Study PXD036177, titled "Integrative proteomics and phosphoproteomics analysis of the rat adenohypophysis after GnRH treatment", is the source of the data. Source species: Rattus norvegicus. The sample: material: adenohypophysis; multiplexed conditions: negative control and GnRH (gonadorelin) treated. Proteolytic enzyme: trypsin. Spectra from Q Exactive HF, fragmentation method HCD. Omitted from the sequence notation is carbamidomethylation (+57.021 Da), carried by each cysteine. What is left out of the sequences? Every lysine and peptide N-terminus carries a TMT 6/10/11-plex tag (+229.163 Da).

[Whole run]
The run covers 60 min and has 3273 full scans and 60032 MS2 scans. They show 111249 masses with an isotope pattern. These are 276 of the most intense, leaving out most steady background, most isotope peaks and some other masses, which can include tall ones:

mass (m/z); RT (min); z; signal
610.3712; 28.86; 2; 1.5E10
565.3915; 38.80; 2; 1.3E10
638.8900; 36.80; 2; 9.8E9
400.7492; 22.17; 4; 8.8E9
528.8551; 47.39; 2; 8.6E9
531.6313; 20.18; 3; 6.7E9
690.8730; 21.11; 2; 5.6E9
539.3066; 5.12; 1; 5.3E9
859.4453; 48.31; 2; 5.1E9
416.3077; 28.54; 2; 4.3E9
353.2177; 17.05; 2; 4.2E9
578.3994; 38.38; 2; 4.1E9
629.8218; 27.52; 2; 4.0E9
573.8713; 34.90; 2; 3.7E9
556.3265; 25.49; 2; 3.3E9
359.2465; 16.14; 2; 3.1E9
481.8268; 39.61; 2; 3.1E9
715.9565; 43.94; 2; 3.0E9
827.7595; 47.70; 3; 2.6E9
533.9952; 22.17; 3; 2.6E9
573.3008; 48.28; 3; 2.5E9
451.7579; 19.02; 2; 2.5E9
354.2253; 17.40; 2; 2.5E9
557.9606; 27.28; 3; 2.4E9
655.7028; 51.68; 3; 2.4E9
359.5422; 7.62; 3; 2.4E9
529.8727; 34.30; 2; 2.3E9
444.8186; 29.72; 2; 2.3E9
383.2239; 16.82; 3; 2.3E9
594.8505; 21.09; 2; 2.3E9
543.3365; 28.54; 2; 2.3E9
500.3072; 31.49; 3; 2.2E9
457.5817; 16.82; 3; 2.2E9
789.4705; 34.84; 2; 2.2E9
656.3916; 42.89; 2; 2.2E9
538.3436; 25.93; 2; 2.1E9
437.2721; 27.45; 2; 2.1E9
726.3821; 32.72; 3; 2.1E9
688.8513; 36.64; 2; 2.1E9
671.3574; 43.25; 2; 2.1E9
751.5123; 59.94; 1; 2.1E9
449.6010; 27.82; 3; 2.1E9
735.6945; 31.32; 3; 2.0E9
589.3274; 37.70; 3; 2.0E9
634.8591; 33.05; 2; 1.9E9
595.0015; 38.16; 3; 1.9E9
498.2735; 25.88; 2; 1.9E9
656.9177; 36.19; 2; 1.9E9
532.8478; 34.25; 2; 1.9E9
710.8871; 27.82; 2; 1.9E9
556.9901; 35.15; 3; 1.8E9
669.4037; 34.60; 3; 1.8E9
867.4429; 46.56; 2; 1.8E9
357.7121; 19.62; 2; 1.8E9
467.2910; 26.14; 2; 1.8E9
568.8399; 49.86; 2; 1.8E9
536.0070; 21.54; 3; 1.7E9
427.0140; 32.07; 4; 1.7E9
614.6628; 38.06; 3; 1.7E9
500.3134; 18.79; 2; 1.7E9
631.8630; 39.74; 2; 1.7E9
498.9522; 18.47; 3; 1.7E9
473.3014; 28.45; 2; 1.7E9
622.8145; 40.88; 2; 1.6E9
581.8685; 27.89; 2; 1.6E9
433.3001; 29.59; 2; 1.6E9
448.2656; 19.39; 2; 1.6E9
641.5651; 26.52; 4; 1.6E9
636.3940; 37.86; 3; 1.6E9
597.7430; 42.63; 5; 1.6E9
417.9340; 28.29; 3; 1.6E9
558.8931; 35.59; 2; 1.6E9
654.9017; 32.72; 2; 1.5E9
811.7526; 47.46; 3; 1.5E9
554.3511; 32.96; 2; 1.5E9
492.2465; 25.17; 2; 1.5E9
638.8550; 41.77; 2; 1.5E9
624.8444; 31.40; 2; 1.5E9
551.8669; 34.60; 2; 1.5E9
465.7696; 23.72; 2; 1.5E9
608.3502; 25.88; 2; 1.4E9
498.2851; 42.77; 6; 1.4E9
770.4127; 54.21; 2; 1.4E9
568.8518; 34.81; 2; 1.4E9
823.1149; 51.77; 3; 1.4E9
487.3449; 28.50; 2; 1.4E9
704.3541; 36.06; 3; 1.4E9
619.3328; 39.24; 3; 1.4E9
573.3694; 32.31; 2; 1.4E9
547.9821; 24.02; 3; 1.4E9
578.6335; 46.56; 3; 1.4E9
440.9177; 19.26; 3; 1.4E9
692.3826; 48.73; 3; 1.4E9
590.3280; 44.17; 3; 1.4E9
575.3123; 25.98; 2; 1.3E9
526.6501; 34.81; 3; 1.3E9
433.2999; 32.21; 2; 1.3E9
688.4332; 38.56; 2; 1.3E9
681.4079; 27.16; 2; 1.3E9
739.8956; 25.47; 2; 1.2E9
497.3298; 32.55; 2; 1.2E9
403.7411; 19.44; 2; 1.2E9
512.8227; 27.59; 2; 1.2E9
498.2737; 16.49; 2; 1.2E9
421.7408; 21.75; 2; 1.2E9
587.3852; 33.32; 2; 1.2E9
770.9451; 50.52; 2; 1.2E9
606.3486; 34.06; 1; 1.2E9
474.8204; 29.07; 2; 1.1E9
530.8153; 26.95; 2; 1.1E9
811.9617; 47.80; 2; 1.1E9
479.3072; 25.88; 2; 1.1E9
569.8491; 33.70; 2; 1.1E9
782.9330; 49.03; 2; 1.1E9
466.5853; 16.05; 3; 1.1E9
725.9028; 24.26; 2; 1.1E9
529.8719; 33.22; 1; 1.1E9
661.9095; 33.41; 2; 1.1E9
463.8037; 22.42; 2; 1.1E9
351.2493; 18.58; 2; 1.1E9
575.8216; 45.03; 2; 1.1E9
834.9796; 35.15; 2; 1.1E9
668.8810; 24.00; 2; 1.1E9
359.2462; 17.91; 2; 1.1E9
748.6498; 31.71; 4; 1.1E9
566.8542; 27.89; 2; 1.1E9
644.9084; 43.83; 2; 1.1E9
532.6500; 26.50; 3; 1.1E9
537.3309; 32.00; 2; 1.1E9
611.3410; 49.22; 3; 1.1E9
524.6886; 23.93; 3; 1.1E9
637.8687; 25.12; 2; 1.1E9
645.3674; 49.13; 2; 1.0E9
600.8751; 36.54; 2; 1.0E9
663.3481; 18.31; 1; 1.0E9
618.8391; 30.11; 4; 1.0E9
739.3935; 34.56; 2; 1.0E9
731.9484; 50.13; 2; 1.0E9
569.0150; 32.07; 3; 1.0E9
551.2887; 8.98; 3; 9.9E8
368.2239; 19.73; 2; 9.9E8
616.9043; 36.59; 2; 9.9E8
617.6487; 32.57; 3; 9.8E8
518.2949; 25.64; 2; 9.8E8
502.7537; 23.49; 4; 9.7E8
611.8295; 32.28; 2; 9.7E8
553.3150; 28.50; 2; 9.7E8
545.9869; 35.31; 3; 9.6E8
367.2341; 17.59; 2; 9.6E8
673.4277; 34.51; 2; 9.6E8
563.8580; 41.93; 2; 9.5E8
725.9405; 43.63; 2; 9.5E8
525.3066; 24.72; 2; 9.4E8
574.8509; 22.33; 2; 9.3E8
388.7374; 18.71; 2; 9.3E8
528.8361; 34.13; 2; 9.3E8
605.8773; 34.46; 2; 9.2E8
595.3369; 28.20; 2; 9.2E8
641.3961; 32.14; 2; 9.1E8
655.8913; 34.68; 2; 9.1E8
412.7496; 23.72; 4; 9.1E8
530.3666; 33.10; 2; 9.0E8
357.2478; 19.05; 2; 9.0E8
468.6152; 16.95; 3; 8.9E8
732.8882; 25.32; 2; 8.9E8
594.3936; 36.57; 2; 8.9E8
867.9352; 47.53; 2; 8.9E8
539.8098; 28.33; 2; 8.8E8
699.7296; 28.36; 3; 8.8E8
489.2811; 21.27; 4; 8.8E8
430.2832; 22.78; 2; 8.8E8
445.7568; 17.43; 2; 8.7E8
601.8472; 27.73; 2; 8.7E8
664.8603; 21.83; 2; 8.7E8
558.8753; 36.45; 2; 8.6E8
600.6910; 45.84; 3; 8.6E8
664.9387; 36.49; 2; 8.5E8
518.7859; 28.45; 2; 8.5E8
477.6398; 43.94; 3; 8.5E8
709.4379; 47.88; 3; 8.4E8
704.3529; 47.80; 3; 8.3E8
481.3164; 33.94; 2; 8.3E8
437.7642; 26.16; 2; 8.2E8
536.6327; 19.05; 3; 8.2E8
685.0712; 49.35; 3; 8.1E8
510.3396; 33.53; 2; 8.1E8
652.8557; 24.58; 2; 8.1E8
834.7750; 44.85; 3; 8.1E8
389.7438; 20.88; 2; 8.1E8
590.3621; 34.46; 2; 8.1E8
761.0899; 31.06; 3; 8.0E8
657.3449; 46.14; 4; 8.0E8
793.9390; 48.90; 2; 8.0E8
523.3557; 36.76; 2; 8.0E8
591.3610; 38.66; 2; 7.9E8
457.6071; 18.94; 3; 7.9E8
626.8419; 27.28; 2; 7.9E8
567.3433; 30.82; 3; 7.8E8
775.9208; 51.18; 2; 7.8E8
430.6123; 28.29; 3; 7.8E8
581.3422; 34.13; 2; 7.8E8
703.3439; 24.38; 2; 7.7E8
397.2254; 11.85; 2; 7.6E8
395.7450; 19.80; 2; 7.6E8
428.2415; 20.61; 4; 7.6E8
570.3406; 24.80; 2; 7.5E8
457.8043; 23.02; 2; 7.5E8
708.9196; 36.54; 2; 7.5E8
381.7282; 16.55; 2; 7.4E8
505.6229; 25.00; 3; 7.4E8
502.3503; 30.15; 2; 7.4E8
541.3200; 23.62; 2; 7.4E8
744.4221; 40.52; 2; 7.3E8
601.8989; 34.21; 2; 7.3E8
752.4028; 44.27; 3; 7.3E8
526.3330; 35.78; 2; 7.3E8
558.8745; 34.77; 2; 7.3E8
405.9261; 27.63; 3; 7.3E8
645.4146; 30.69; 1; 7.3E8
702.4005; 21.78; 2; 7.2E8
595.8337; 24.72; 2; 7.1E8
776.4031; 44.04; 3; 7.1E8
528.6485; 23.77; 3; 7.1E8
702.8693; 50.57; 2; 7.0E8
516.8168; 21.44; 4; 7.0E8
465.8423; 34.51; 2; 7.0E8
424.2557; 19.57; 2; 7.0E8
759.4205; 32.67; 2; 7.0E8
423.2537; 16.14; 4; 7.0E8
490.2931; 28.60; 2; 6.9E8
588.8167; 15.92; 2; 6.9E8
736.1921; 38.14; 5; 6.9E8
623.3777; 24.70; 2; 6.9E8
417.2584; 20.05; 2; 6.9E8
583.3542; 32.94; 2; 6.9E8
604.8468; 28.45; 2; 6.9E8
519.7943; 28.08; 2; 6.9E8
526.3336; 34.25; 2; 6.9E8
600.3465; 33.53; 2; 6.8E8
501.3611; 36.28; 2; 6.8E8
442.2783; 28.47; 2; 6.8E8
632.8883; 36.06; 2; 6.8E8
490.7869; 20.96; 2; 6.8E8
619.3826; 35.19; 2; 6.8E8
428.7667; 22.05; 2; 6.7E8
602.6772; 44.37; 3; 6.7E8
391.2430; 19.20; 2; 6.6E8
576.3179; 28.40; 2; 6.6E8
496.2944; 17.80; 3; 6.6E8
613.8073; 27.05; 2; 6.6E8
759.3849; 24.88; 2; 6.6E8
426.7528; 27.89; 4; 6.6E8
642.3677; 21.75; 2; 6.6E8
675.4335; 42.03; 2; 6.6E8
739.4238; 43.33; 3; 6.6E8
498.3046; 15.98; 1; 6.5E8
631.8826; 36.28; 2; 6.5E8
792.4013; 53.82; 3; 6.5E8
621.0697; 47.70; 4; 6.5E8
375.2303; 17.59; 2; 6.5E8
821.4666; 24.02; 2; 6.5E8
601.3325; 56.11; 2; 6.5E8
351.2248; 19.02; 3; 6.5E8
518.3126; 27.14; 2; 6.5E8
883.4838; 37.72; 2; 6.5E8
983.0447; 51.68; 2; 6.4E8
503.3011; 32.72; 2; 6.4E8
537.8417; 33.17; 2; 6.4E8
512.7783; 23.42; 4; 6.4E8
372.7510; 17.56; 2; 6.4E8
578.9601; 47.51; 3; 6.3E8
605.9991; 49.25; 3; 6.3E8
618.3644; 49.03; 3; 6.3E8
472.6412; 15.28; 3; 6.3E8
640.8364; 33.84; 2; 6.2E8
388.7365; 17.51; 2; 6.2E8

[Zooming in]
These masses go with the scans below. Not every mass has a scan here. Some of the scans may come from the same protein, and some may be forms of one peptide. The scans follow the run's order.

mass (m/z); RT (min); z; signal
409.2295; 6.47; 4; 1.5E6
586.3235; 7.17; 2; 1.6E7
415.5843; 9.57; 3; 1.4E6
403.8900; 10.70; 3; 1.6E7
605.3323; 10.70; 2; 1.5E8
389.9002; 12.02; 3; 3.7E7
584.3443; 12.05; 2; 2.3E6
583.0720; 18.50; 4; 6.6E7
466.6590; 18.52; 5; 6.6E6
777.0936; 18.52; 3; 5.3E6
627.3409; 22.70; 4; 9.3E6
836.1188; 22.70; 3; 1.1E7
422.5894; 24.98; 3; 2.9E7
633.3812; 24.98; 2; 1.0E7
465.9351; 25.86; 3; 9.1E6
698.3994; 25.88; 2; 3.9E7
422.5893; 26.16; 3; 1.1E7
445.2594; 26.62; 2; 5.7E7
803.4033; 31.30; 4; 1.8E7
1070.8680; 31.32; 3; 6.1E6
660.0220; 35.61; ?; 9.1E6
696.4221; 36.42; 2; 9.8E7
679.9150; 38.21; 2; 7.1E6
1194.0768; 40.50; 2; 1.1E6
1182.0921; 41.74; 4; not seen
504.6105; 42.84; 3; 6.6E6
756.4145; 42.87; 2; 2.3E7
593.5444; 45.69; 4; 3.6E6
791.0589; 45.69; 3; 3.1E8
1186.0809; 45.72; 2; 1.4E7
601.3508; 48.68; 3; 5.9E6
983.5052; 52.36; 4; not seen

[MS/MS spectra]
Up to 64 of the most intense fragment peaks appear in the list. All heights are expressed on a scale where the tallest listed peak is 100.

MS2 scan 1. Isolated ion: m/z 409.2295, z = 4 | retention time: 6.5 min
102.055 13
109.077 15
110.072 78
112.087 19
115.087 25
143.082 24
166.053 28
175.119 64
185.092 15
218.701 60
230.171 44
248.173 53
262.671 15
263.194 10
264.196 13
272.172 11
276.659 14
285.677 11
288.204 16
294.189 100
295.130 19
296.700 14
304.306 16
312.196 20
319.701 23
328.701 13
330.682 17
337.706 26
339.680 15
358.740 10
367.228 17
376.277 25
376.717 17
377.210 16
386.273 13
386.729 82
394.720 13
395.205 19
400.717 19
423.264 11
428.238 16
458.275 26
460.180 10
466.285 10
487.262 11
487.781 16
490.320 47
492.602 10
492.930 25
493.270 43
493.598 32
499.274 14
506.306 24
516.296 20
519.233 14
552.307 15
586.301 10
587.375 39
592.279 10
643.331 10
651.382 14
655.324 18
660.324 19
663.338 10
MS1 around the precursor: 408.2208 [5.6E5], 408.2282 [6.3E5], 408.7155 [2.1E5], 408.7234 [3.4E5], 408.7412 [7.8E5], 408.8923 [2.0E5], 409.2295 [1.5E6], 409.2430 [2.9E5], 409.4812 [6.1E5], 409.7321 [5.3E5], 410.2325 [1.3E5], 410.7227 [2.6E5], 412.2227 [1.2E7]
Assignment: KEEEGSANRR
Conf.: 90%
Source protein: Chromogranin-A (Chga, P10354)
Fragment annotation: 102.055 = immonium E, 112.087 = immonium R-NH3, 175.119 = y1, 230.171 = intact tag, 330.682 = y6++, 358.740 = b2++, 395.205 = y7++, 423.264 = b3++, 428.238 = y3-NH3, 487.262 = b9+++, 487.781 = b4++, 499.274 = y4-NH3, 516.296 = y4, 586.301 = y5-NH3, 643.331 = y6-NH3

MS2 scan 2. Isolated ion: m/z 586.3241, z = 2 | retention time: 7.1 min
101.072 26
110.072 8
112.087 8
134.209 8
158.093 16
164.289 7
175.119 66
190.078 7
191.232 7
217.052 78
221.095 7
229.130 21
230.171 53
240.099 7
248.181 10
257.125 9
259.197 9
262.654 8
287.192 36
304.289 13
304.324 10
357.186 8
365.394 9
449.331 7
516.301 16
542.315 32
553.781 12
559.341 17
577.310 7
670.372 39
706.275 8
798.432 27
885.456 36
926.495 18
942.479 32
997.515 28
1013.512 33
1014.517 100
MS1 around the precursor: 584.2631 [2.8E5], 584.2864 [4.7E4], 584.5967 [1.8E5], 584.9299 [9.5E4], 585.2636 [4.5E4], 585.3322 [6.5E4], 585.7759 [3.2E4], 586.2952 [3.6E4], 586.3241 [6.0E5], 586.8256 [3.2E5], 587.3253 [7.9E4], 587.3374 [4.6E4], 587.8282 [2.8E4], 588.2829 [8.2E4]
Assignment: GPSAQQQAR
Conf.: 99%
Source protein: Chromogranin-A (Chga, P10354)
Fragment annotation: 101.072 = immonium Q, 112.087 = immonium R-NH3, 158.093 = y1-NH3, 175.119 = y1, 229.130 = y2-NH3, 230.171 = intact tag, 257.125 = QQ internal, 259.197 = a1, 287.192 = b1, 357.186 = y3-NH3, 542.315 = b4, 670.372 = b5, 798.432 = b6, 885.456 = y8, 926.495 = b7

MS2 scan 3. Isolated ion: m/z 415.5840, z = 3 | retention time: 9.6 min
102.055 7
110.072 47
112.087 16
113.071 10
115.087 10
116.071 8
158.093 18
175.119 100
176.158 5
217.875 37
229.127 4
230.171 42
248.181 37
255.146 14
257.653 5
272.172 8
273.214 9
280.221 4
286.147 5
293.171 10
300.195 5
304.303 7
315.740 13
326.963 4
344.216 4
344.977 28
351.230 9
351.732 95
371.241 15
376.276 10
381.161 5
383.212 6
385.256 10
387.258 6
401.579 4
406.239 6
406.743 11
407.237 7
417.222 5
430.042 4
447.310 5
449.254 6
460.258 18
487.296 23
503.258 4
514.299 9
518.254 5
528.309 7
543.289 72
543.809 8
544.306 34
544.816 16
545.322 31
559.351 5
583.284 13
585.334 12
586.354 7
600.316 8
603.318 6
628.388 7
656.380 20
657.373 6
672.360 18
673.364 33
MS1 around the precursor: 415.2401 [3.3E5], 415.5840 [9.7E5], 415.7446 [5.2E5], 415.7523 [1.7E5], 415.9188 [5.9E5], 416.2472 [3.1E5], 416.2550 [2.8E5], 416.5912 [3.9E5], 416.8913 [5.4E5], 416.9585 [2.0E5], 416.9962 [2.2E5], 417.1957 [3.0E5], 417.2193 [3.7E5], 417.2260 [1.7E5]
Assignment: not identified

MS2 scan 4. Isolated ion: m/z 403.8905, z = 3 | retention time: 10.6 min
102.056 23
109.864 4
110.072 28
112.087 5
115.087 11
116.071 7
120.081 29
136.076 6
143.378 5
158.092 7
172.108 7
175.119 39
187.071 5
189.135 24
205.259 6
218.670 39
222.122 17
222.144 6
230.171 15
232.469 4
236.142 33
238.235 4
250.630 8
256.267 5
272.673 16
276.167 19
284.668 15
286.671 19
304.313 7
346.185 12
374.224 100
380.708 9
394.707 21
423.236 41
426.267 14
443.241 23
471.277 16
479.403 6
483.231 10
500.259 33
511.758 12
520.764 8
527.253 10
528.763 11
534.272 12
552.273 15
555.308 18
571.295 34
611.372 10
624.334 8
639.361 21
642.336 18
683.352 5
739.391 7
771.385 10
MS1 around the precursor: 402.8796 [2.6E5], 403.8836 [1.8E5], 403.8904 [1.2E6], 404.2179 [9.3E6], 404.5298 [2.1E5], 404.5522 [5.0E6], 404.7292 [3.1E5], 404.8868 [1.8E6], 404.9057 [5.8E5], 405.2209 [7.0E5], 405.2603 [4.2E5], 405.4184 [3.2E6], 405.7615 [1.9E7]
Assignment: SGPPAAGPGNR
Conf.: 99%
Source protein: T-complex protein 1 subunit delta (Cct4, Q7TPB1)
Fragment annotation: 112.087 = immonium R-NH3, 158.092 = y1-NH3, 175.119 = y1, 222.122 = y4++, 230.171 = intact tag, 250.630 = y5++, 346.185 = y3, 374.224 = b2, 443.241 = y4, 471.277 = b3, 483.231 = y5-NH3, 500.259 = y5, 571.295 = y6, 611.372 = a5, 639.361 = b5, 642.336 = y7, 739.391 = y8

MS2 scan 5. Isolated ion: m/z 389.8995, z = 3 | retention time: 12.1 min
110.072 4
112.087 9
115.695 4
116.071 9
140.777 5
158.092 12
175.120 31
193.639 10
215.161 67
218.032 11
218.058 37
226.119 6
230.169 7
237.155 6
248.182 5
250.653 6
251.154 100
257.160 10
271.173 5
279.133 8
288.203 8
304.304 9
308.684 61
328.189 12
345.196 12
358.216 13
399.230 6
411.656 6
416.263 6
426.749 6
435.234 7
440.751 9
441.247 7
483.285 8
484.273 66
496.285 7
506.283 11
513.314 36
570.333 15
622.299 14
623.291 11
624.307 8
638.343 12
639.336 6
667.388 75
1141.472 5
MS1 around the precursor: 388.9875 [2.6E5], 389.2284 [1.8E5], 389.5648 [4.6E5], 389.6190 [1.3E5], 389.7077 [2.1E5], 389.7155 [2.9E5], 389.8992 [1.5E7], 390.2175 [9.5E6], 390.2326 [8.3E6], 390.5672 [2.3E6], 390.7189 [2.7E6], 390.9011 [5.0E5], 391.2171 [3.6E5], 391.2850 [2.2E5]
Assignment: RDPGPQLR
Conf.: 99%
Source protein: Chromogranin-A (Chga, P10354)
Fragment annotation: 112.087 = immonium R-NH3, 158.092 = y1-NH3, 175.120 = y1, 193.639 = b1++, 226.119 = PQ internal, 230.169 = intact tag, 251.154 = b2++, 257.160 = y4++, 271.173 = y2-NH3, 288.203 = y2, 328.189 = b4++, 399.230 = y3-NH3, 416.263 = y3, 440.751 = b6++, 483.285 = b2-H2O, 484.273 = b2-NH3, 496.285 = y4-NH3, 513.314 = y4, 570.333 = y5, 638.343 = b4-NH3, 667.388 = y6

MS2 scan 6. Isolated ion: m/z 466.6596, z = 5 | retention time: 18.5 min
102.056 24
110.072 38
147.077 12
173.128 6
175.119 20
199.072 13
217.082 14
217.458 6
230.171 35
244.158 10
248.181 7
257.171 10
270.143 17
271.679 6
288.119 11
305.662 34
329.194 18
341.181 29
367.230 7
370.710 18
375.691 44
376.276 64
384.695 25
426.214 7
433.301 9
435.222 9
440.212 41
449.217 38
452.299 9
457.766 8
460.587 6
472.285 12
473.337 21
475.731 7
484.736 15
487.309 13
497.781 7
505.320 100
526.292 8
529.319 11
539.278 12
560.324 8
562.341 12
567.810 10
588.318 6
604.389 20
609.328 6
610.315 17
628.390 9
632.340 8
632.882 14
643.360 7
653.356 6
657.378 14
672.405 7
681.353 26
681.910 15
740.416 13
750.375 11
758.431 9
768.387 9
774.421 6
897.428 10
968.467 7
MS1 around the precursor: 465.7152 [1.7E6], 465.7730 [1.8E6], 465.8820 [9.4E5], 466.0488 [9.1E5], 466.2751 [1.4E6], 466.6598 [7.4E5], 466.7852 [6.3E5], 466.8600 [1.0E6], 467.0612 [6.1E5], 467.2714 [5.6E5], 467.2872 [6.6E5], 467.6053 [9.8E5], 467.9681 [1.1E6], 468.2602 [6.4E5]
Assignment: HGDAASEAPSKDTVEK
Conf.: 99%
Source protein: Chromogranin-A (Chga, P10354)
Fragment annotation: 102.056 = immonium E, 110.072 = immonium H, 199.072 = SE-H2O internal, 217.082 = SE internal, 230.171 = intact tag, 244.158 = y2-H2O++, 270.143 = b3++, 288.119 = ASE internal, 305.662 = b4++, 341.181 = b5++, 367.230 = b1, 375.691 = b6-H2O++, 376.276 = y1, 384.695 = b6++, 440.212 = b7-H2O++, 449.217 = b7++, 475.731 = b8-H2O++, 484.736 = b8++, 487.309 = y2-H2O, 505.320 = y2, 539.278 = b3, 560.324 = SKD internal, 604.389 = y3, 610.315 = b4, 632.882 = y7++, 653.356 = a5, 657.378 = PSKD internal, 672.405 = y8-H2O++, 681.353 = b5, 750.375 = b6-H2O, 758.431 = PSKDT internal, 768.387 = b6, 897.428 = b7, 968.467 = b8

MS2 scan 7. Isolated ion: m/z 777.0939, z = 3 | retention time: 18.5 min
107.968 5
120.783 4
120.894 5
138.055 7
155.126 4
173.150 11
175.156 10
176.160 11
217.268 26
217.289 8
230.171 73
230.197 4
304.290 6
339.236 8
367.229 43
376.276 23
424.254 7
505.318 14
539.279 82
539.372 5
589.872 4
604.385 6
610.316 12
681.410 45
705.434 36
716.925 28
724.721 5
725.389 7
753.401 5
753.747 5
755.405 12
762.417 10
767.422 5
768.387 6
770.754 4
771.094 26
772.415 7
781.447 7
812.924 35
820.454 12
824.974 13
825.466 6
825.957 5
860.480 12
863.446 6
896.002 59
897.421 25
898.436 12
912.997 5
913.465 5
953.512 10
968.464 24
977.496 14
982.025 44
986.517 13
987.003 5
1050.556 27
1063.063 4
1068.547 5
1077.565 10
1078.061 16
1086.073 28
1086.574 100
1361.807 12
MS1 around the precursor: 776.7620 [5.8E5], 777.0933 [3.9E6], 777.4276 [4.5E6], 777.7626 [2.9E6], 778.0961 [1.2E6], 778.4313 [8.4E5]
The same neutral mass as scan 6, at another charge and at about the same time. Recurring here: that scan's b3, b4, b6, b7, b8, y1, y2 and y3.
Assignment: HGDAASEAPSKDTVEK
Conf.: 99%
Source protein: Chromogranin-A (Chga, P10354)
Fragment annotation: 230.171 = intact tag, 339.236 = a1, 367.229 = b1, 376.276 = y1, 424.254 = b2, 505.318 = y2, 539.279 = b3, 604.385 = y3, 610.316 = b4, 681.410 = y8++, 705.434 = y4, 716.925 = y9++, 755.405 = b11++, 768.387 = b6, 771.094 = precursor-H2O+++, 781.447 = y10++, 812.924 = b12++, 820.454 = y5, 860.480 = y12++, 863.446 = b13++, 896.002 = y13++, 897.421 = b7, 953.512 = y14++, 968.464 = b8, 977.496 = b15++, 982.025 = y15++, 1361.807 = y8

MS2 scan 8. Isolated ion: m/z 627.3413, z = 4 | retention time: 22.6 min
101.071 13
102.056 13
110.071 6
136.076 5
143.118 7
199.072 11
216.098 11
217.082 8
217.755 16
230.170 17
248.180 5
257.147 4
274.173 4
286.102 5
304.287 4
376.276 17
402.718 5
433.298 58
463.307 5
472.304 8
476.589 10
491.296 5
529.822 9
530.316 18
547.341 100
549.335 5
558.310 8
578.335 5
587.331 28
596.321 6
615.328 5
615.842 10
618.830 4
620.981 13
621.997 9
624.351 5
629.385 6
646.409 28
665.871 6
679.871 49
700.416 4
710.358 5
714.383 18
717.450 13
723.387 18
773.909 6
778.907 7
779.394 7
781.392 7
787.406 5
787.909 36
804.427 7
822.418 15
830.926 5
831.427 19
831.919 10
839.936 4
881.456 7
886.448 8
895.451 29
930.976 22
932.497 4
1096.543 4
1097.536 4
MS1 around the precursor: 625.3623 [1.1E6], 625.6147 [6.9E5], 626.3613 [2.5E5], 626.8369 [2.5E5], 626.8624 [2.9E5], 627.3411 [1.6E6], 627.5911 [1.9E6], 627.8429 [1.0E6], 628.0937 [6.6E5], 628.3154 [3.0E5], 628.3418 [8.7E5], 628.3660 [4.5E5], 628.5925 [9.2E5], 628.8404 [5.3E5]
Assignment: IQKDDDGQSESQAVNGK
Conf.: 99%
Source protein: Chromogranin-A (Chga, P10354)
Fragment annotation: 101.071 = immonium Q, 102.056 = immonium E, 199.072 = SE-H2O internal, 216.098 = QS internal, 217.082 = SE internal, 230.170 = intact tag, 274.173 = y3++, 376.276 = y1, 433.298 = y2, 472.304 = b4++, 529.822 = b5++, 530.316 = y3-NH3, 547.341 = y3, 587.331 = b6++, 615.842 = b7++, 629.385 = y4-NH3, 646.409 = y4, 679.871 = b8++, 700.416 = y5-NH3, 714.383 = b9-H2O++, 717.450 = y5, 723.387 = b9++, 778.907 = b10-H2O++, 779.394 = b10-NH3++, 787.909 = b10++, 822.418 = b11-H2O++, 831.427 = b11++, 886.448 = b12-H2O++, 895.451 = b12++, 930.976 = b13++

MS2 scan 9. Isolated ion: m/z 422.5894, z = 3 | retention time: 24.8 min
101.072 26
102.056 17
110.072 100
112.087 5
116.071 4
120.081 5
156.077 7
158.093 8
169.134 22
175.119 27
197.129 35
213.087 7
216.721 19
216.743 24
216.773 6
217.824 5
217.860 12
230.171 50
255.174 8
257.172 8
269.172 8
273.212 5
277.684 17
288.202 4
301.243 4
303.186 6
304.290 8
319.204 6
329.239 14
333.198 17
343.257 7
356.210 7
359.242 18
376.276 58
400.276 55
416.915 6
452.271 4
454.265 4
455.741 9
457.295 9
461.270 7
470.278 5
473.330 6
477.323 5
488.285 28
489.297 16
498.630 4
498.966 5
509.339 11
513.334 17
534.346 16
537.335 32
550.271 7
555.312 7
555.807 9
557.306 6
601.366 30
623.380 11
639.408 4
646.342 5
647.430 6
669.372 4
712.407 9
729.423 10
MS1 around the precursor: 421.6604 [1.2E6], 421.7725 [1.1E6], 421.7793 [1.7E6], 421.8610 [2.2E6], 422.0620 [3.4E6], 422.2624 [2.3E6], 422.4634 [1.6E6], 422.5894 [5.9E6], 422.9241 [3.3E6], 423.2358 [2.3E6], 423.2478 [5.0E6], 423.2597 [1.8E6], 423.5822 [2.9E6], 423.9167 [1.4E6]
Assignment: VAHQLQ(+0.98)ALR
Conf.: 99%
Source protein: Chromogranin-A (Chga, P10354)
Fragment annotation: 101.072 = immonium Q, 110.072 = immonium H, 112.087 = immonium R-NH3, 158.093 = y1-NH3, 175.119 = y1, 230.171 = intact tag, 269.172 = b3++, 288.202 = y2, 301.243 = a1, 329.239 = b1, 333.198 = b4++, 359.242 = y3, 400.276 = b2, 416.915 = precursor-NH3+++, 454.265 = b6++, 488.285 = y4, 509.339 = a3, 537.335 = b3, 601.366 = y5, 712.407 = y6-NH3, 729.423 = y6

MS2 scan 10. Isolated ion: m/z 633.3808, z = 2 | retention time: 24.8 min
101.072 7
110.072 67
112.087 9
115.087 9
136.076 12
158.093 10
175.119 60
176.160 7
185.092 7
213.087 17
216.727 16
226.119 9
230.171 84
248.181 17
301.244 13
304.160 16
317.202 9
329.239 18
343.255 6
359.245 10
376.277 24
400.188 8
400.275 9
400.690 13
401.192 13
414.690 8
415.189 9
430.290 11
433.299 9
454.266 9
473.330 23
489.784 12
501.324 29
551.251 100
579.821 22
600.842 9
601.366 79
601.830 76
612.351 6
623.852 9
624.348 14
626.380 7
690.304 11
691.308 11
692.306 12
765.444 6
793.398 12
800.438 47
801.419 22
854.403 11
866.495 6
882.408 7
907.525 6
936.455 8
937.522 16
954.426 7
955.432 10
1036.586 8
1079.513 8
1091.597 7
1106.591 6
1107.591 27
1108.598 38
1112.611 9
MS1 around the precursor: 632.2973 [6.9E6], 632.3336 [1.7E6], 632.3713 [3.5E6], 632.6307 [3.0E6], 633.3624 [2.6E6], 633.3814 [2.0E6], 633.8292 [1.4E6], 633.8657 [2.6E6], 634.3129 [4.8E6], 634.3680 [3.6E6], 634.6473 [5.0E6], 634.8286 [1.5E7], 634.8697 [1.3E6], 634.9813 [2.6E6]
The same neutral mass as scan 9, at another charge and at about the same time. The peaks in common include that scan's b1, b2, b6++, y1, y3 and y5.
Assignment: VAHQLQ(+0.98)ALR
Conf.: 95%
Source protein: Chromogranin-A (Chga, P10354)
Fragment annotation: 101.072 = immonium Q, 110.072 = immonium H, 112.087 = immonium R-NH3, 158.093 = y1-NH3, 175.119 = y1, 230.171 = intact tag, 301.244 = a1, 329.239 = b1, 359.245 = y3, 400.275 = b2, 454.266 = b6++, 489.784 = b7++, 601.366 = y5, 866.495 = y7, 907.525 = b6, 937.522 = y8

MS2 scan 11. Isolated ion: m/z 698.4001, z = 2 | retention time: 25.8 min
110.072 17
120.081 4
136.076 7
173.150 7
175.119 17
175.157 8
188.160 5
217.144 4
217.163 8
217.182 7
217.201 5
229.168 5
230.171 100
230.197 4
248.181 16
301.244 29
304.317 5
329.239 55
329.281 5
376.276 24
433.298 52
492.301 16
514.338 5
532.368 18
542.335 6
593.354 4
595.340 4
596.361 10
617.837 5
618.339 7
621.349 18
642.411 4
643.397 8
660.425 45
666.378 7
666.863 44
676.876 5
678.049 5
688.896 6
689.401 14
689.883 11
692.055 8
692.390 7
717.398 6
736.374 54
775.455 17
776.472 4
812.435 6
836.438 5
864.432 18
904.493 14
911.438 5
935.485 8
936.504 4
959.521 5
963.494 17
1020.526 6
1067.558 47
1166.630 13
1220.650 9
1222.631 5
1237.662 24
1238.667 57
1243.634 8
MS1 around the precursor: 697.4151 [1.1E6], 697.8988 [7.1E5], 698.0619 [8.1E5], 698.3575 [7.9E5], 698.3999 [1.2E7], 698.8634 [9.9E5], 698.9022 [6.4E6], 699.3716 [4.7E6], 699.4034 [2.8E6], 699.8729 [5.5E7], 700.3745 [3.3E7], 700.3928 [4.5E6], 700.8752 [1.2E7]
Assignment: VYEDRQK
Conf.: 85%
Other possibilities: something unlisted (confidence 15%)
Source protein: Palmdelphin (Palmd, Q4KM62)
Fragment annotation: 136.076 = immonium Y, 230.171 = intact tag, 301.244 = a1, 329.239 = b1, 376.276 = y1, 492.301 = b2, 593.354 = a3, 621.349 = b3, 643.397 = y3-NH3, 660.425 = y3, 689.401 = precursor-H2O++, 689.883 = precursor-NH3++, 736.374 = b4, 775.455 = y4, 904.493 = y5, 1020.526 = b6, 1067.558 = y6

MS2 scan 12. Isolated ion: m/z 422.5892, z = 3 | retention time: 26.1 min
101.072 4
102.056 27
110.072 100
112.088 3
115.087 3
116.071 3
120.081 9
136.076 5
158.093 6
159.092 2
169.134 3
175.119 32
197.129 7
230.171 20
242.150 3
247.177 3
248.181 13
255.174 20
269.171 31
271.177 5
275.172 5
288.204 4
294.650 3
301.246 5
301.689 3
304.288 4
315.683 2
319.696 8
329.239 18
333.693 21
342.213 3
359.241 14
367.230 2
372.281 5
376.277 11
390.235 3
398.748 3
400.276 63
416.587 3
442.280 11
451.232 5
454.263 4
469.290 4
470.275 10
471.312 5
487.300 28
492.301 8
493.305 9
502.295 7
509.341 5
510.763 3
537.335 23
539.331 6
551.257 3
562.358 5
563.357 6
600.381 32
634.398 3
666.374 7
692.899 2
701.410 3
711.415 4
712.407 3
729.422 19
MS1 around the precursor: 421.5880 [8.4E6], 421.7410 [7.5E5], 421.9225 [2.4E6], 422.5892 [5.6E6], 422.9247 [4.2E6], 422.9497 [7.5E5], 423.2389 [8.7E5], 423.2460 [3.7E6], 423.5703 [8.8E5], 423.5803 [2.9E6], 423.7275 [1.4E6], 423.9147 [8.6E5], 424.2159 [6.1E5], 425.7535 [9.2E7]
The same precursor as scan 9. A modification may sit on another residue here, which would move the fragments between the two sites. Shared peaks include scan 9's b2, b3, b3++, b6++, y1, y2, y3 and y6.
Assignment: VAHQ(+0.98)LQALR
Conf.: 99%
Source protein: Chromogranin-A (Chga, P10354)
Fragment annotation: 101.072 = immonium Q, 110.072 = immonium H, 112.088 = immonium R-NH3, 158.093 = y1-NH3, 175.119 = y1, 230.171 = intact tag, 242.150 = LQ internal, 269.171 = b3++, 271.177 = y2-NH3, 288.204 = y2, 301.246 = a1, 329.239 = b1, 333.693 = b4++, 342.213 = y3-NH3, 359.241 = y3, 372.281 = a2, 390.235 = b5++, 400.276 = b2, 416.587 = precursor-H2O+++, 451.232 = AHQ(+0.98)L internal, 454.263 = b6++, 469.290 = y4-H2O, 470.275 = y4-NH3, 487.300 = y4, 509.341 = a3, 537.335 = b3, 600.381 = y5, 666.374 = b4, 729.422 = y6

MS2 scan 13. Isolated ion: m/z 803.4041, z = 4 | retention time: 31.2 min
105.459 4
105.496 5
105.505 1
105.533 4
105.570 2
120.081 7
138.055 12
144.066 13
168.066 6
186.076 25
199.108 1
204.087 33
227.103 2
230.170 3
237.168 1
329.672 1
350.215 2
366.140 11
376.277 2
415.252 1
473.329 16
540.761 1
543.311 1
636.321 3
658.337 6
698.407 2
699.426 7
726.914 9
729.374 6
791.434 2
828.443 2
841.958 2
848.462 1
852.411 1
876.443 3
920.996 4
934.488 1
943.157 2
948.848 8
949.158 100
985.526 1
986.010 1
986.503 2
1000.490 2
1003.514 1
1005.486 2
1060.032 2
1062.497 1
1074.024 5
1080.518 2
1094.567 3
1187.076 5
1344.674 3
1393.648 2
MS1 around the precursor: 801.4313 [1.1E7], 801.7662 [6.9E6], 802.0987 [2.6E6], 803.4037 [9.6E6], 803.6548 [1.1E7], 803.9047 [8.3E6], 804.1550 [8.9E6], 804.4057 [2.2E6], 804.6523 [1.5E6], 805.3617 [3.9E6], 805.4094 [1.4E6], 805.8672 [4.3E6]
Assignment: GQQDAFEGTTEGPRPQAFPEPK with O-linked sugar of composition HexNAc1Hex1 (+365.132 Da) (unlocalised)
Conf.: 90%
Source protein: Chromogranin-A (Chga, P10354)
Fragment annotation: 120.081 = immonium F, 138.055 = ox HexNAc fragment, 144.066 = ox HexNAc fragment, 168.066 = ox HexNAc-2H2O, 186.076 = ox HexNAc-H2O, 199.108 = PE-CO internal, 204.087 = ox HexNAc, 227.103 = PE internal, 230.170 = intact tag, 237.168 = y2++, 350.215 = y4++, 366.140 = ox HexHexNAc, 376.277 = y1, 415.252 = b2, 473.329 = y2, 543.311 = b3, 658.337 = b4, 698.407 = y10++, 699.426 = y4, 726.914 = y11++, 729.374 = b5, 791.434 = y12++, 841.958 = y13++, 852.411 = b14++, 876.443 = b6, 920.996 = y15++, 949.158 = Y0+++, 1000.490 = b17++, 1005.486 = b7, 1074.024 = b18++, 1094.567 = y18++, 1187.076 = b20++, 1393.648 = b11

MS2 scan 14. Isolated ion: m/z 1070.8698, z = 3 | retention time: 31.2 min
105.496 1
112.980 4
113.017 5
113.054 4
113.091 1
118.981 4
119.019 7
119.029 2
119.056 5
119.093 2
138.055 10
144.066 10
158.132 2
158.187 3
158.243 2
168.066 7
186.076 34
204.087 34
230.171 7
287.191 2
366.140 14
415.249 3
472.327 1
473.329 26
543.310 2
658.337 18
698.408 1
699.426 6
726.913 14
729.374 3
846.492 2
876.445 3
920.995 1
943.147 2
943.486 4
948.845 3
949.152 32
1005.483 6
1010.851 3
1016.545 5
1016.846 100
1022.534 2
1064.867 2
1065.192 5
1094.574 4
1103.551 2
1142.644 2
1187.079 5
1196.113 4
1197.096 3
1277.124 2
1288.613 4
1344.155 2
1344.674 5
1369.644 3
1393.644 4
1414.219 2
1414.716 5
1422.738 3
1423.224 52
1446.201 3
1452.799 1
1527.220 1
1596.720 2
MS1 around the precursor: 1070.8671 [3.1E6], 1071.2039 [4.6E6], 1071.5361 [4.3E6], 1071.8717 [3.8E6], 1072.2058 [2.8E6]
Assignment: GQQDAFEGTTEGPRPQAFPEPK plus O-linked sugar of composition HexNAc1Hex1 (+365.132 Da), site not determined
Conf.: 90%
Source protein: Chromogranin-A (Chga, P10354)
Fragment annotation: 138.055 = ox HexNAc fragment, 144.066 = ox HexNAc fragment, 168.066 = ox HexNAc-2H2O, 186.076 = ox HexNAc-H2O, 204.087 = ox HexNAc, 230.171 = intact tag, 287.191 = b1, 366.140 = ox HexHexNAc, 415.249 = b2, 473.329 = y2, 543.310 = b3, 658.337 = b4, 698.408 = y10++, 699.426 = y4, 726.913 = y11++, 729.374 = b5, 846.492 = y5, 876.445 = b6, 920.995 = y15++, 949.152 = Y0+++, 1005.483 = b7, 1016.846 = Y1+++, 1094.574 = y18++, 1142.644 = y8, 1187.079 = b20++, 1393.644 = b11, 1423.224 = Y0++

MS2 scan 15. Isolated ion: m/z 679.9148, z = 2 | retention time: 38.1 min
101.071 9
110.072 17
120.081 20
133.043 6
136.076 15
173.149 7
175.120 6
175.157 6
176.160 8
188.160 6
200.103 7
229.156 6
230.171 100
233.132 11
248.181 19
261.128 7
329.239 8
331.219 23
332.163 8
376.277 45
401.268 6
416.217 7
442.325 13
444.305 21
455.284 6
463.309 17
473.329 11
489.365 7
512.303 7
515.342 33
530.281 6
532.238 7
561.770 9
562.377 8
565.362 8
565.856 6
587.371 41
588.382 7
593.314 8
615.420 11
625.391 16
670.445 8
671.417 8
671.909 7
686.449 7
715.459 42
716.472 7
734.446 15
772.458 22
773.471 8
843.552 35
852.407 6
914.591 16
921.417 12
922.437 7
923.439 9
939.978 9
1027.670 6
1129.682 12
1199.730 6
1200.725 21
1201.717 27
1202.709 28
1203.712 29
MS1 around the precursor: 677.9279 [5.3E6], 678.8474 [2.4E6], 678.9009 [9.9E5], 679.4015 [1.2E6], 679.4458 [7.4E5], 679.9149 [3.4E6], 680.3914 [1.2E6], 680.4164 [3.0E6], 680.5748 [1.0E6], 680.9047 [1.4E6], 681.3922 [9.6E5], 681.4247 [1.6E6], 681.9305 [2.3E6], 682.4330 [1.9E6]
Assignment: PQGLFPGGK
Conf.: 98%
Source protein: Chromogranin-A (Chga, P10354)
Fragment annotation: 101.071 = immonium Q, 120.081 = immonium F, 230.171 = intact tag, 376.277 = y1, 455.284 = b2, 512.303 = b3, 587.371 = y4, 625.391 = b4, 734.446 = y5, 772.458 = b5

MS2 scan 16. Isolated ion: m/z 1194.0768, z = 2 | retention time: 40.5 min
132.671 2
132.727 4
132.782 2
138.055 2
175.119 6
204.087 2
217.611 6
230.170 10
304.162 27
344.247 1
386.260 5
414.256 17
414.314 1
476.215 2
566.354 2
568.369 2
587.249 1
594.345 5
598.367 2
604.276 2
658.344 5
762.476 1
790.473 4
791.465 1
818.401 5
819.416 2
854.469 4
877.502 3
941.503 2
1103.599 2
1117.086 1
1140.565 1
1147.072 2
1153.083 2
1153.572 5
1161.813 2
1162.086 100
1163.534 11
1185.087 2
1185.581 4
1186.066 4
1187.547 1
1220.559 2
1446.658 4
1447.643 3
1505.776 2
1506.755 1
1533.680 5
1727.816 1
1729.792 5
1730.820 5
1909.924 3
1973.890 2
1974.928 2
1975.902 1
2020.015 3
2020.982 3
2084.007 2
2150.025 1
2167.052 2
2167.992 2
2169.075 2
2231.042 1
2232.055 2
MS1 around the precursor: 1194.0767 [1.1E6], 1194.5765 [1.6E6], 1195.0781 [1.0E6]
Assignment: PSPM(+15.99)PVSPECLETLQGDER
Conf.: 70%
Other possibilities: PSP(+15.99)MPVSPECLETLQGDER (confidence 25%)
The doubt is over which residue is modified.
Source protein: Chromogranin-A (Chga, P10354)
Fragment annotation for the first candidate: 175.119 = y1, 230.170 = intact tag, 304.162 = y2, 386.260 = a2, 414.256 = b2, 476.215 = y4, 587.249 = y5-NH3, 594.345 = b4-CH4SO, 604.276 = y5, 658.344 = b4, 790.473 = b6-CH4SO, 818.401 = y7, 854.469 = b6, 877.502 = b7-CH4SO, 941.503 = b7, 1103.599 = b9-CH4SO, 1185.087 = precursor-H2O++, 1185.581 = precursor-NH3++, 1220.559 = y10, 1446.658 = y12, 1533.680 = y13, 1729.792 = y15, 1973.890 = y17, 2084.007 = b17

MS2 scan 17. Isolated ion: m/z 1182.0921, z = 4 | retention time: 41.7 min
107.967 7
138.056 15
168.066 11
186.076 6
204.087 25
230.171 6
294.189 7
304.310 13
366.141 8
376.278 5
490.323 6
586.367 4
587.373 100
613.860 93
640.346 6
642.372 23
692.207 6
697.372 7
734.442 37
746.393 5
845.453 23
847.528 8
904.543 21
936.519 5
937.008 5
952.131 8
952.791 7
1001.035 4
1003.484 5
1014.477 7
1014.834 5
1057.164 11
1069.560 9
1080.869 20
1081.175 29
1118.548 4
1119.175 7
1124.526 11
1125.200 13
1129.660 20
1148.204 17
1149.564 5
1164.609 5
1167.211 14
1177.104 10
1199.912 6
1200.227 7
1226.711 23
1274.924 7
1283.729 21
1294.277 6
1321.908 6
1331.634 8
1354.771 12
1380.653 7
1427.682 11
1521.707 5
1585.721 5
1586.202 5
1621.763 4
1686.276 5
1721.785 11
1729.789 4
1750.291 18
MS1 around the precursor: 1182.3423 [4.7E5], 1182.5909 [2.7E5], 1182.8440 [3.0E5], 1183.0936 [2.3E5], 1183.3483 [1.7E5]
Relative to scan 15, this peptide measures about 3366.52 Da heavier. Recurring here: scan 15's y1, y4 and y5.
Assignment: TGASEAVPSEGKGELEHSQQEEDGEEAMAGPPQGLFPGGK
Conf.: 90%
Source protein: Chromogranin-A (Chga, P10354)
Fragment annotation: 230.171 = intact tag, 294.189 = y4++, 376.278 = y1, 490.323 = y3, 587.373 = y4, 613.860 = y10++, 640.346 = PPQGLF internal, 642.372 = y11++, 734.442 = y5, 746.393 = b6, 845.453 = b7, 847.528 = y6, 904.543 = y7, 936.519 = b15++, 952.131 = b23+++, 1001.035 = b16++, 1057.164 = b26+++, 1069.560 = b17++, 1124.526 = b28+++, 1129.660 = y9, 1148.204 = b29+++, 1167.211 = b30+++, 1177.104 = b19++, 1226.711 = y10, 1283.729 = y11, 1294.277 = y33+++, 1354.771 = y12, 1427.682 = b23++, 1686.276 = b28++, 1721.785 = b29++, 1750.291 = b30++

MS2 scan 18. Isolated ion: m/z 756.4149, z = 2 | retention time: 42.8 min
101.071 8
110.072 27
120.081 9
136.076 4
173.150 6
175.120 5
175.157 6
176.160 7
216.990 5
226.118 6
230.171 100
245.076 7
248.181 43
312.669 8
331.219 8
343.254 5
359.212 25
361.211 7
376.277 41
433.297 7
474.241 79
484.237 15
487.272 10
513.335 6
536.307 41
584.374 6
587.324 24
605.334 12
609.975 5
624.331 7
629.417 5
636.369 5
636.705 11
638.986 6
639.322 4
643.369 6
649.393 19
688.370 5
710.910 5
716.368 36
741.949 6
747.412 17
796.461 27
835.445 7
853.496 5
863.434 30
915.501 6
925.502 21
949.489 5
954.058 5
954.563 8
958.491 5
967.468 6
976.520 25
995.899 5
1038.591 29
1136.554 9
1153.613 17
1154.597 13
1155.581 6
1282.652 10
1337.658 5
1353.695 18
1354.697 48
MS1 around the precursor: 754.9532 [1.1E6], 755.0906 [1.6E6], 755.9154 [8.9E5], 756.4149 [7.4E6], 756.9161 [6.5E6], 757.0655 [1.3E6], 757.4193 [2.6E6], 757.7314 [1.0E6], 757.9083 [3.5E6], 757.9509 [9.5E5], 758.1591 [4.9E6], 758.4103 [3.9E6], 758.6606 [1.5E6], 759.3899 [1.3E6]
Assignment: EDIEFICK
Conf.: 99%
Source protein: T-complex protein 1 subunit delta (Cct4, Q7TPB1)
Fragment annotation: 120.081 = immonium F, 230.171 = intact tag, 331.219 = a1, 359.212 = b1, 376.277 = y1, 474.241 = b2, 536.307 = y2, 587.324 = b3, 649.393 = y3, 688.370 = a4, 716.368 = b4, 747.412 = precursor-H2O++, 796.461 = y4, 835.445 = a5, 863.434 = b5, 925.502 = y5, 976.520 = b6, 1038.591 = y6, 1136.554 = b7, 1153.613 = y7

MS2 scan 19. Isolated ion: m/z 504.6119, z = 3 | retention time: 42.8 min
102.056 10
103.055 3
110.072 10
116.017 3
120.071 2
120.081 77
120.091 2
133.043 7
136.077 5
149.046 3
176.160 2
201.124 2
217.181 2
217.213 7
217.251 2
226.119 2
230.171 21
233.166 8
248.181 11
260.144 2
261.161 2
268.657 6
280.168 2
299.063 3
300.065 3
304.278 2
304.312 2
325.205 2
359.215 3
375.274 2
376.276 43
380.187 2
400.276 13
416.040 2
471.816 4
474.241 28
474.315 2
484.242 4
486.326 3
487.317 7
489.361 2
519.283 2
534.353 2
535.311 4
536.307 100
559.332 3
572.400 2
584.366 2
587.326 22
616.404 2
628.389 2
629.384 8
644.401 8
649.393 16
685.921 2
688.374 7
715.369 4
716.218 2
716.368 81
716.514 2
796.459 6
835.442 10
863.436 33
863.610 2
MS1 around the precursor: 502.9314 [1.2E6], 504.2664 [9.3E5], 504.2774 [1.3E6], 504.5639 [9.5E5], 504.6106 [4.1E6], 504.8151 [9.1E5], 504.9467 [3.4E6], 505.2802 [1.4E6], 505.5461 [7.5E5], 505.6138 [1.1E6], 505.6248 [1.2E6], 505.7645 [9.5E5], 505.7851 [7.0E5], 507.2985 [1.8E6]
Same neutral mass as scan 18, at another charge and at about the same time. Shared peaks include that scan's b2, b3, b4, b5, y1, y2, y3 and y4.
Assignment: EDIEFICK
Conf.: 99%
Source protein: T-complex protein 1 subunit delta (Cct4, Q7TPB1)
Fragment annotation: 102.056 = immonium E, 120.081 = immonium F, 133.043 = immonium C(cam), 230.171 = intact tag, 233.166 = FI-CO internal, 260.144 = y2-NH3++, 261.161 = FI internal, 268.657 = y2++, 359.215 = b1, 376.276 = y1, 474.241 = b2, 519.283 = y2-NH3, 536.307 = y2, 559.332 = a3, 587.326 = b3, 649.393 = y3, 688.374 = a4, 716.368 = b4, 796.459 = y4, 835.442 = a5, 863.436 = b5

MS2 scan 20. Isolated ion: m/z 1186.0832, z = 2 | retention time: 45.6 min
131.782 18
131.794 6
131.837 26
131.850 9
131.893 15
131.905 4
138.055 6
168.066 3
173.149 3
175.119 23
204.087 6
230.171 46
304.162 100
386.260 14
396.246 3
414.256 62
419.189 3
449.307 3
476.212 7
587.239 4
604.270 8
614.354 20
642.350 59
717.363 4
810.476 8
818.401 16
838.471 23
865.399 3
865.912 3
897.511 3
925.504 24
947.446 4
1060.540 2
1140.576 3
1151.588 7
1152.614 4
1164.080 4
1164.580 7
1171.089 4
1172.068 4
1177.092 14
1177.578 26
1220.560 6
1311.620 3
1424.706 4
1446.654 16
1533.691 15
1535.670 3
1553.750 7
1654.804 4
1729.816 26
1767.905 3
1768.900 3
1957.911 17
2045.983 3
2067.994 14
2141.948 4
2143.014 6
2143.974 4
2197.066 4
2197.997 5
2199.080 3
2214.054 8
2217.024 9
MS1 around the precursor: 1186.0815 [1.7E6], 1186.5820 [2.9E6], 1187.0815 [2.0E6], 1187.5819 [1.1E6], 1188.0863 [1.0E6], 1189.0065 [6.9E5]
Assignment: PSPMPVSPECLETLQGDER
Conf.: 99%
Source protein: Chromogranin-A (Chga, P10354)
Fragment annotation: 175.119 = y1, 230.171 = intact tag, 304.162 = y2, 386.260 = a2, 396.246 = b2-H2O, 414.256 = b2, 419.189 = y3, 476.212 = y4, 587.239 = y5-NH3, 604.270 = y5, 614.354 = a4, 642.350 = b4, 717.363 = y6, 810.476 = a6, 818.401 = y7, 838.471 = b6, 865.399 = y15++, 897.511 = a7, 925.504 = b7, 947.446 = y8, 1060.540 = y9, 1151.588 = b9, 1177.578 = precursor-NH3++, 1220.560 = y10, 1311.620 = b10, 1424.706 = b11, 1446.654 = y12, 1533.691 = y13, 1553.750 = b12, 1654.804 = b13, 1729.816 = y15, 1767.905 = b14, 1768.900 = b14 iso1, 1957.911 = y17, 2067.994 = b17, 2197.066 = b18

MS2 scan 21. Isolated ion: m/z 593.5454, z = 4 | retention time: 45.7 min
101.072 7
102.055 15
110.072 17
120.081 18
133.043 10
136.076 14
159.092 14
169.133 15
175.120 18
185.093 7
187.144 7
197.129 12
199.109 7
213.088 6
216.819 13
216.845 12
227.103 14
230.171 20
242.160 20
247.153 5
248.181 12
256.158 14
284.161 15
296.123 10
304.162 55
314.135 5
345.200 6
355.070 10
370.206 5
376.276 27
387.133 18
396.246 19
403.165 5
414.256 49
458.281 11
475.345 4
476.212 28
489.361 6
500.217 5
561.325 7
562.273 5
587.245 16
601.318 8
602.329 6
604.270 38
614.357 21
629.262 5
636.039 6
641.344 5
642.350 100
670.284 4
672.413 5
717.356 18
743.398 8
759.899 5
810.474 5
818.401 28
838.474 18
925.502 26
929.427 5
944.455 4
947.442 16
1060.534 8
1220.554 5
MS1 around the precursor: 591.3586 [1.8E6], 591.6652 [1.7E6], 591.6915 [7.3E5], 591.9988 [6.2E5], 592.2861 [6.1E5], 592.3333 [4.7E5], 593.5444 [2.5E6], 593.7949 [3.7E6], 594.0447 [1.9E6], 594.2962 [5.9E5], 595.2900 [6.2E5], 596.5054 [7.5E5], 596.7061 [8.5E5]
Same neutral mass as scan 20, at another charge and at about the same time. Shared peaks include that scan's y2, y4, y5, y6, y7, y8, y9 and y10.
Assignment: PSPMPVSPECLETLQGDER
Conf.: 99%
Source protein: Chromogranin-A (Chga, P10354)
Fragment annotation: 101.072 = immonium Q, 102.055 = immonium E, 133.043 = immonium C(cam), 169.133 = PV-CO internal, 175.120 = y1, 185.093 = SP internal, 197.129 = PV internal, 199.109 = PE-CO internal, 227.103 = PE internal, 230.171 = intact tag, 284.161 = PVS internal, 296.123 = SPE-H2O internal, 304.162 = y2, 314.135 = SPE internal, 387.133 = PEC internal, 396.246 = b2-H2O, 403.165 = ECL internal, 414.256 = b2, 476.212 = y4, 500.217 = PECL internal, 587.245 = y5-NH3, 604.270 = y5, 614.357 = a4, 629.262 = PECLE internal, 642.350 = b4, 670.284 = PVSPEC internal, 717.356 = y6, 810.474 = a6, 818.401 = y7, 838.474 = b6, 925.502 = b7, 929.427 = y8-H2O, 947.442 = y8, 1060.534 = y9, 1220.554 = y10

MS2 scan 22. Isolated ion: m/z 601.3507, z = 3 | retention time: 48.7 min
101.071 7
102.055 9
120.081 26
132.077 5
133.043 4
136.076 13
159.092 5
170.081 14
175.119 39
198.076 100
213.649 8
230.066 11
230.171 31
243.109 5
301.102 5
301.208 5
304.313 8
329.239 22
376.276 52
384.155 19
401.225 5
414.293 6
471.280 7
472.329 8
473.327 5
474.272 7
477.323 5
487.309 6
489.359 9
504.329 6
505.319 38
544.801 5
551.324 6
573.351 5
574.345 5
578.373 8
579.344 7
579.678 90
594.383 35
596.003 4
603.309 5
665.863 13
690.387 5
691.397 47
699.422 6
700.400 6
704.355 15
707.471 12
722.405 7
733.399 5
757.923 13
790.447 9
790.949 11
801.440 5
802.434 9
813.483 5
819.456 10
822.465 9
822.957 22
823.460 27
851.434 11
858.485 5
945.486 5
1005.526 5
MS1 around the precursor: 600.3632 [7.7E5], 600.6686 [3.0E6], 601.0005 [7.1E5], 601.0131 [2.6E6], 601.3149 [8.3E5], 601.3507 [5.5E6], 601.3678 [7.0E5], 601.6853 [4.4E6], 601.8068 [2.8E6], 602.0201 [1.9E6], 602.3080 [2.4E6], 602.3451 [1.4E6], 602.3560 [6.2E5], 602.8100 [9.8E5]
Assignment: ALIAGGGAPEIELALR and a sodium ion in place of a proton (+21.982 Da), position not fixed by the fragments
Conf.: 25%
Other possibilities: something unlisted (confidence 75%)
Source protein: T-complex protein 1 subunit delta (Cct4, Q7TPB1), if the peptide is right
Fragment annotation: 102.055 = immonium E, 175.119 = y1, 230.171 = intact tag, 301.208 = b1, 414.293 = b2, 472.329 = y4, 945.486 = y8-NH3

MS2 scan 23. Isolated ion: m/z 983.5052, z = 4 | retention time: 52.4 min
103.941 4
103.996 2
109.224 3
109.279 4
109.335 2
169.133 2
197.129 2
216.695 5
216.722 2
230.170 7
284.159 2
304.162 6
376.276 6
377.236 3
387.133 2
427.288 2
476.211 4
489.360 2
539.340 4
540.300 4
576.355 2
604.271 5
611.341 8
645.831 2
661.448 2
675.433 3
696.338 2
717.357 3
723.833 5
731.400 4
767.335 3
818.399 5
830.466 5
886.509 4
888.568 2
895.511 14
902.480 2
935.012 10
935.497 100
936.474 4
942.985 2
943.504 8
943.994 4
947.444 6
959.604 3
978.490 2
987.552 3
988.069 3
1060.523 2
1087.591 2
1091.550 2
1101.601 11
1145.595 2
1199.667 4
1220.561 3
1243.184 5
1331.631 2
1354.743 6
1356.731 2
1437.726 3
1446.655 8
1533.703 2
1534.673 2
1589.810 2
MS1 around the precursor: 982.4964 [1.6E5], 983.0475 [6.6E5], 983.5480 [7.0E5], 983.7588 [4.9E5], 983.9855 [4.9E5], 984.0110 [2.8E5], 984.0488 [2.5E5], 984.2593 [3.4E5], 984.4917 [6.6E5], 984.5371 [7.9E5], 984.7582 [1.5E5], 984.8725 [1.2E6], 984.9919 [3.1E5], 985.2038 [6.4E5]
Compared with scan 21, the neutral mass is about 1559.84 Da heavier. Shared peaks include that scan's y2, y4, y5, y6, y7, y8, y9 and y10.
Assignment: CVLEVISDSLSKPSPMPVSPECLETLQGDER
Conf.: 99%
Source protein: Chromogranin-A (Chga, P10354)
Fragment annotation: 230.170 = intact tag, 284.159 = PVS internal, 304.162 = y2, 387.133 = PEC internal, 476.211 = y4, 604.271 = y5, 717.357 = y6, 723.833 = y12++, 731.400 = b4, 818.399 = y7, 830.466 = b5, 886.509 = b12-H2O++, 895.511 = b12++, 947.444 = y8, 987.552 = b14++, 1060.523 = y9, 1101.601 = b16++, 1145.595 = b8, 1199.667 = b18++, 1220.561 = y10, 1243.184 = b19++, 1446.655 = y12, 1533.703 = y13

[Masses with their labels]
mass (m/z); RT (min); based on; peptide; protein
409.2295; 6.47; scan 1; KEEEGSANRR; Chga
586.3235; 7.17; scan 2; GPSAQQQAR; Chga
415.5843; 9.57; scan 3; not assigned; -
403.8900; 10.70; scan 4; SGPPAAGPGNR; Cct4
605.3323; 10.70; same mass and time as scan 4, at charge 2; SGPPAAGPGNR; Cct4
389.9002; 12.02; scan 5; RDPGPQLR; Chga
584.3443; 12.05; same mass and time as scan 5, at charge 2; RDPGPQLR; Chga
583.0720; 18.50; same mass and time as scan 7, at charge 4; HGDAASEAPSKDTVEK; Chga
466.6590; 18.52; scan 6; HGDAASEAPSKDTVEK; Chga
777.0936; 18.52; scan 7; HGDAASEAPSKDTVEK; Chga
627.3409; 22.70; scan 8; IQKDDDGQSESQAVNGK; Chga
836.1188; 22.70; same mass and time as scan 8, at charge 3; IQKDDDGQSESQAVNGK; Chga
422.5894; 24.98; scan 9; VAHQLQ(+0.98)ALR; Chga
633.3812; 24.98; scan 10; VAHQLQ(+0.98)ALR; Chga
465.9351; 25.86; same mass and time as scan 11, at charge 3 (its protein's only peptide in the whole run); VYEDRQK; Palmd (rests on one peptide)
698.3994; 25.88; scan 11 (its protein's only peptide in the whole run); VYEDRQK; Palmd (rests on one peptide)
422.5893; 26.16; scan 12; VAHQ(+0.98)LQALR; Chga
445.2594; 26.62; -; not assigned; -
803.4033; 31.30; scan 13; GQQDAFEGTTEGPRPQAFPEPK plus O-linked sugar of composition HexNAc1Hex1 (+365.132 Da), site not determined; Chga
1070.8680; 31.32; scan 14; GQQDAFEGTTEGPRPQAFPEPK with O-linked sugar of composition HexNAc1Hex1 (+365.132 Da); the site is not settled; Chga
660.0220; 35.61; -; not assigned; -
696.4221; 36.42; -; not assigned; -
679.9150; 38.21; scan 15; PQGLFPGGK; Chga
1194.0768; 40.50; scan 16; PSPM(+15.99)PVSPECLETLQGDER (site uncertain); Chga
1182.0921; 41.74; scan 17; TGASEAVPSEGKGELEHSQQEEDGEEAMAGPPQGLFPGGK; Chga
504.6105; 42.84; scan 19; EDIEFICK; Cct4
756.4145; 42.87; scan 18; EDIEFICK; Cct4
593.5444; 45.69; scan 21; PSPMPVSPECLETLQGDER; Chga
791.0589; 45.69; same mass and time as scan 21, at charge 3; PSPMPVSPECLETLQGDER; Chga
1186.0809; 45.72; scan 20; PSPMPVSPECLETLQGDER; Chga
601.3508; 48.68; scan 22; ALIAGGGAPEIELALR + a sodium ion in place of a proton (+21.982 Da) (site open) (only a guess); Cct4, if the peptide is right
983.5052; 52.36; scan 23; CVLEVISDSLSKPSPMPVSPECLETLQGDER; Chga

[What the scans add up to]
- Scans 1, 2, 5, 6, 7, 8, 9, 10, 12, 13, 14, 15, 16, 17, 20, 21 and 23: 11 peptides of Chromogranin-A (Chga, P10354). These scans cover residues 35-65, 132-147, 154-175, 218-226, 278-334, 399-406, 428-437 and 456-464 of its 466 residues.
- Scans 4, 18 and 19: 2 peptides of T-complex protein 1 subunit delta (Cct4, Q7TPB1). These scans cover residues 9-19 and 331-338 of its 539 residues. Scan 22 may belong here too.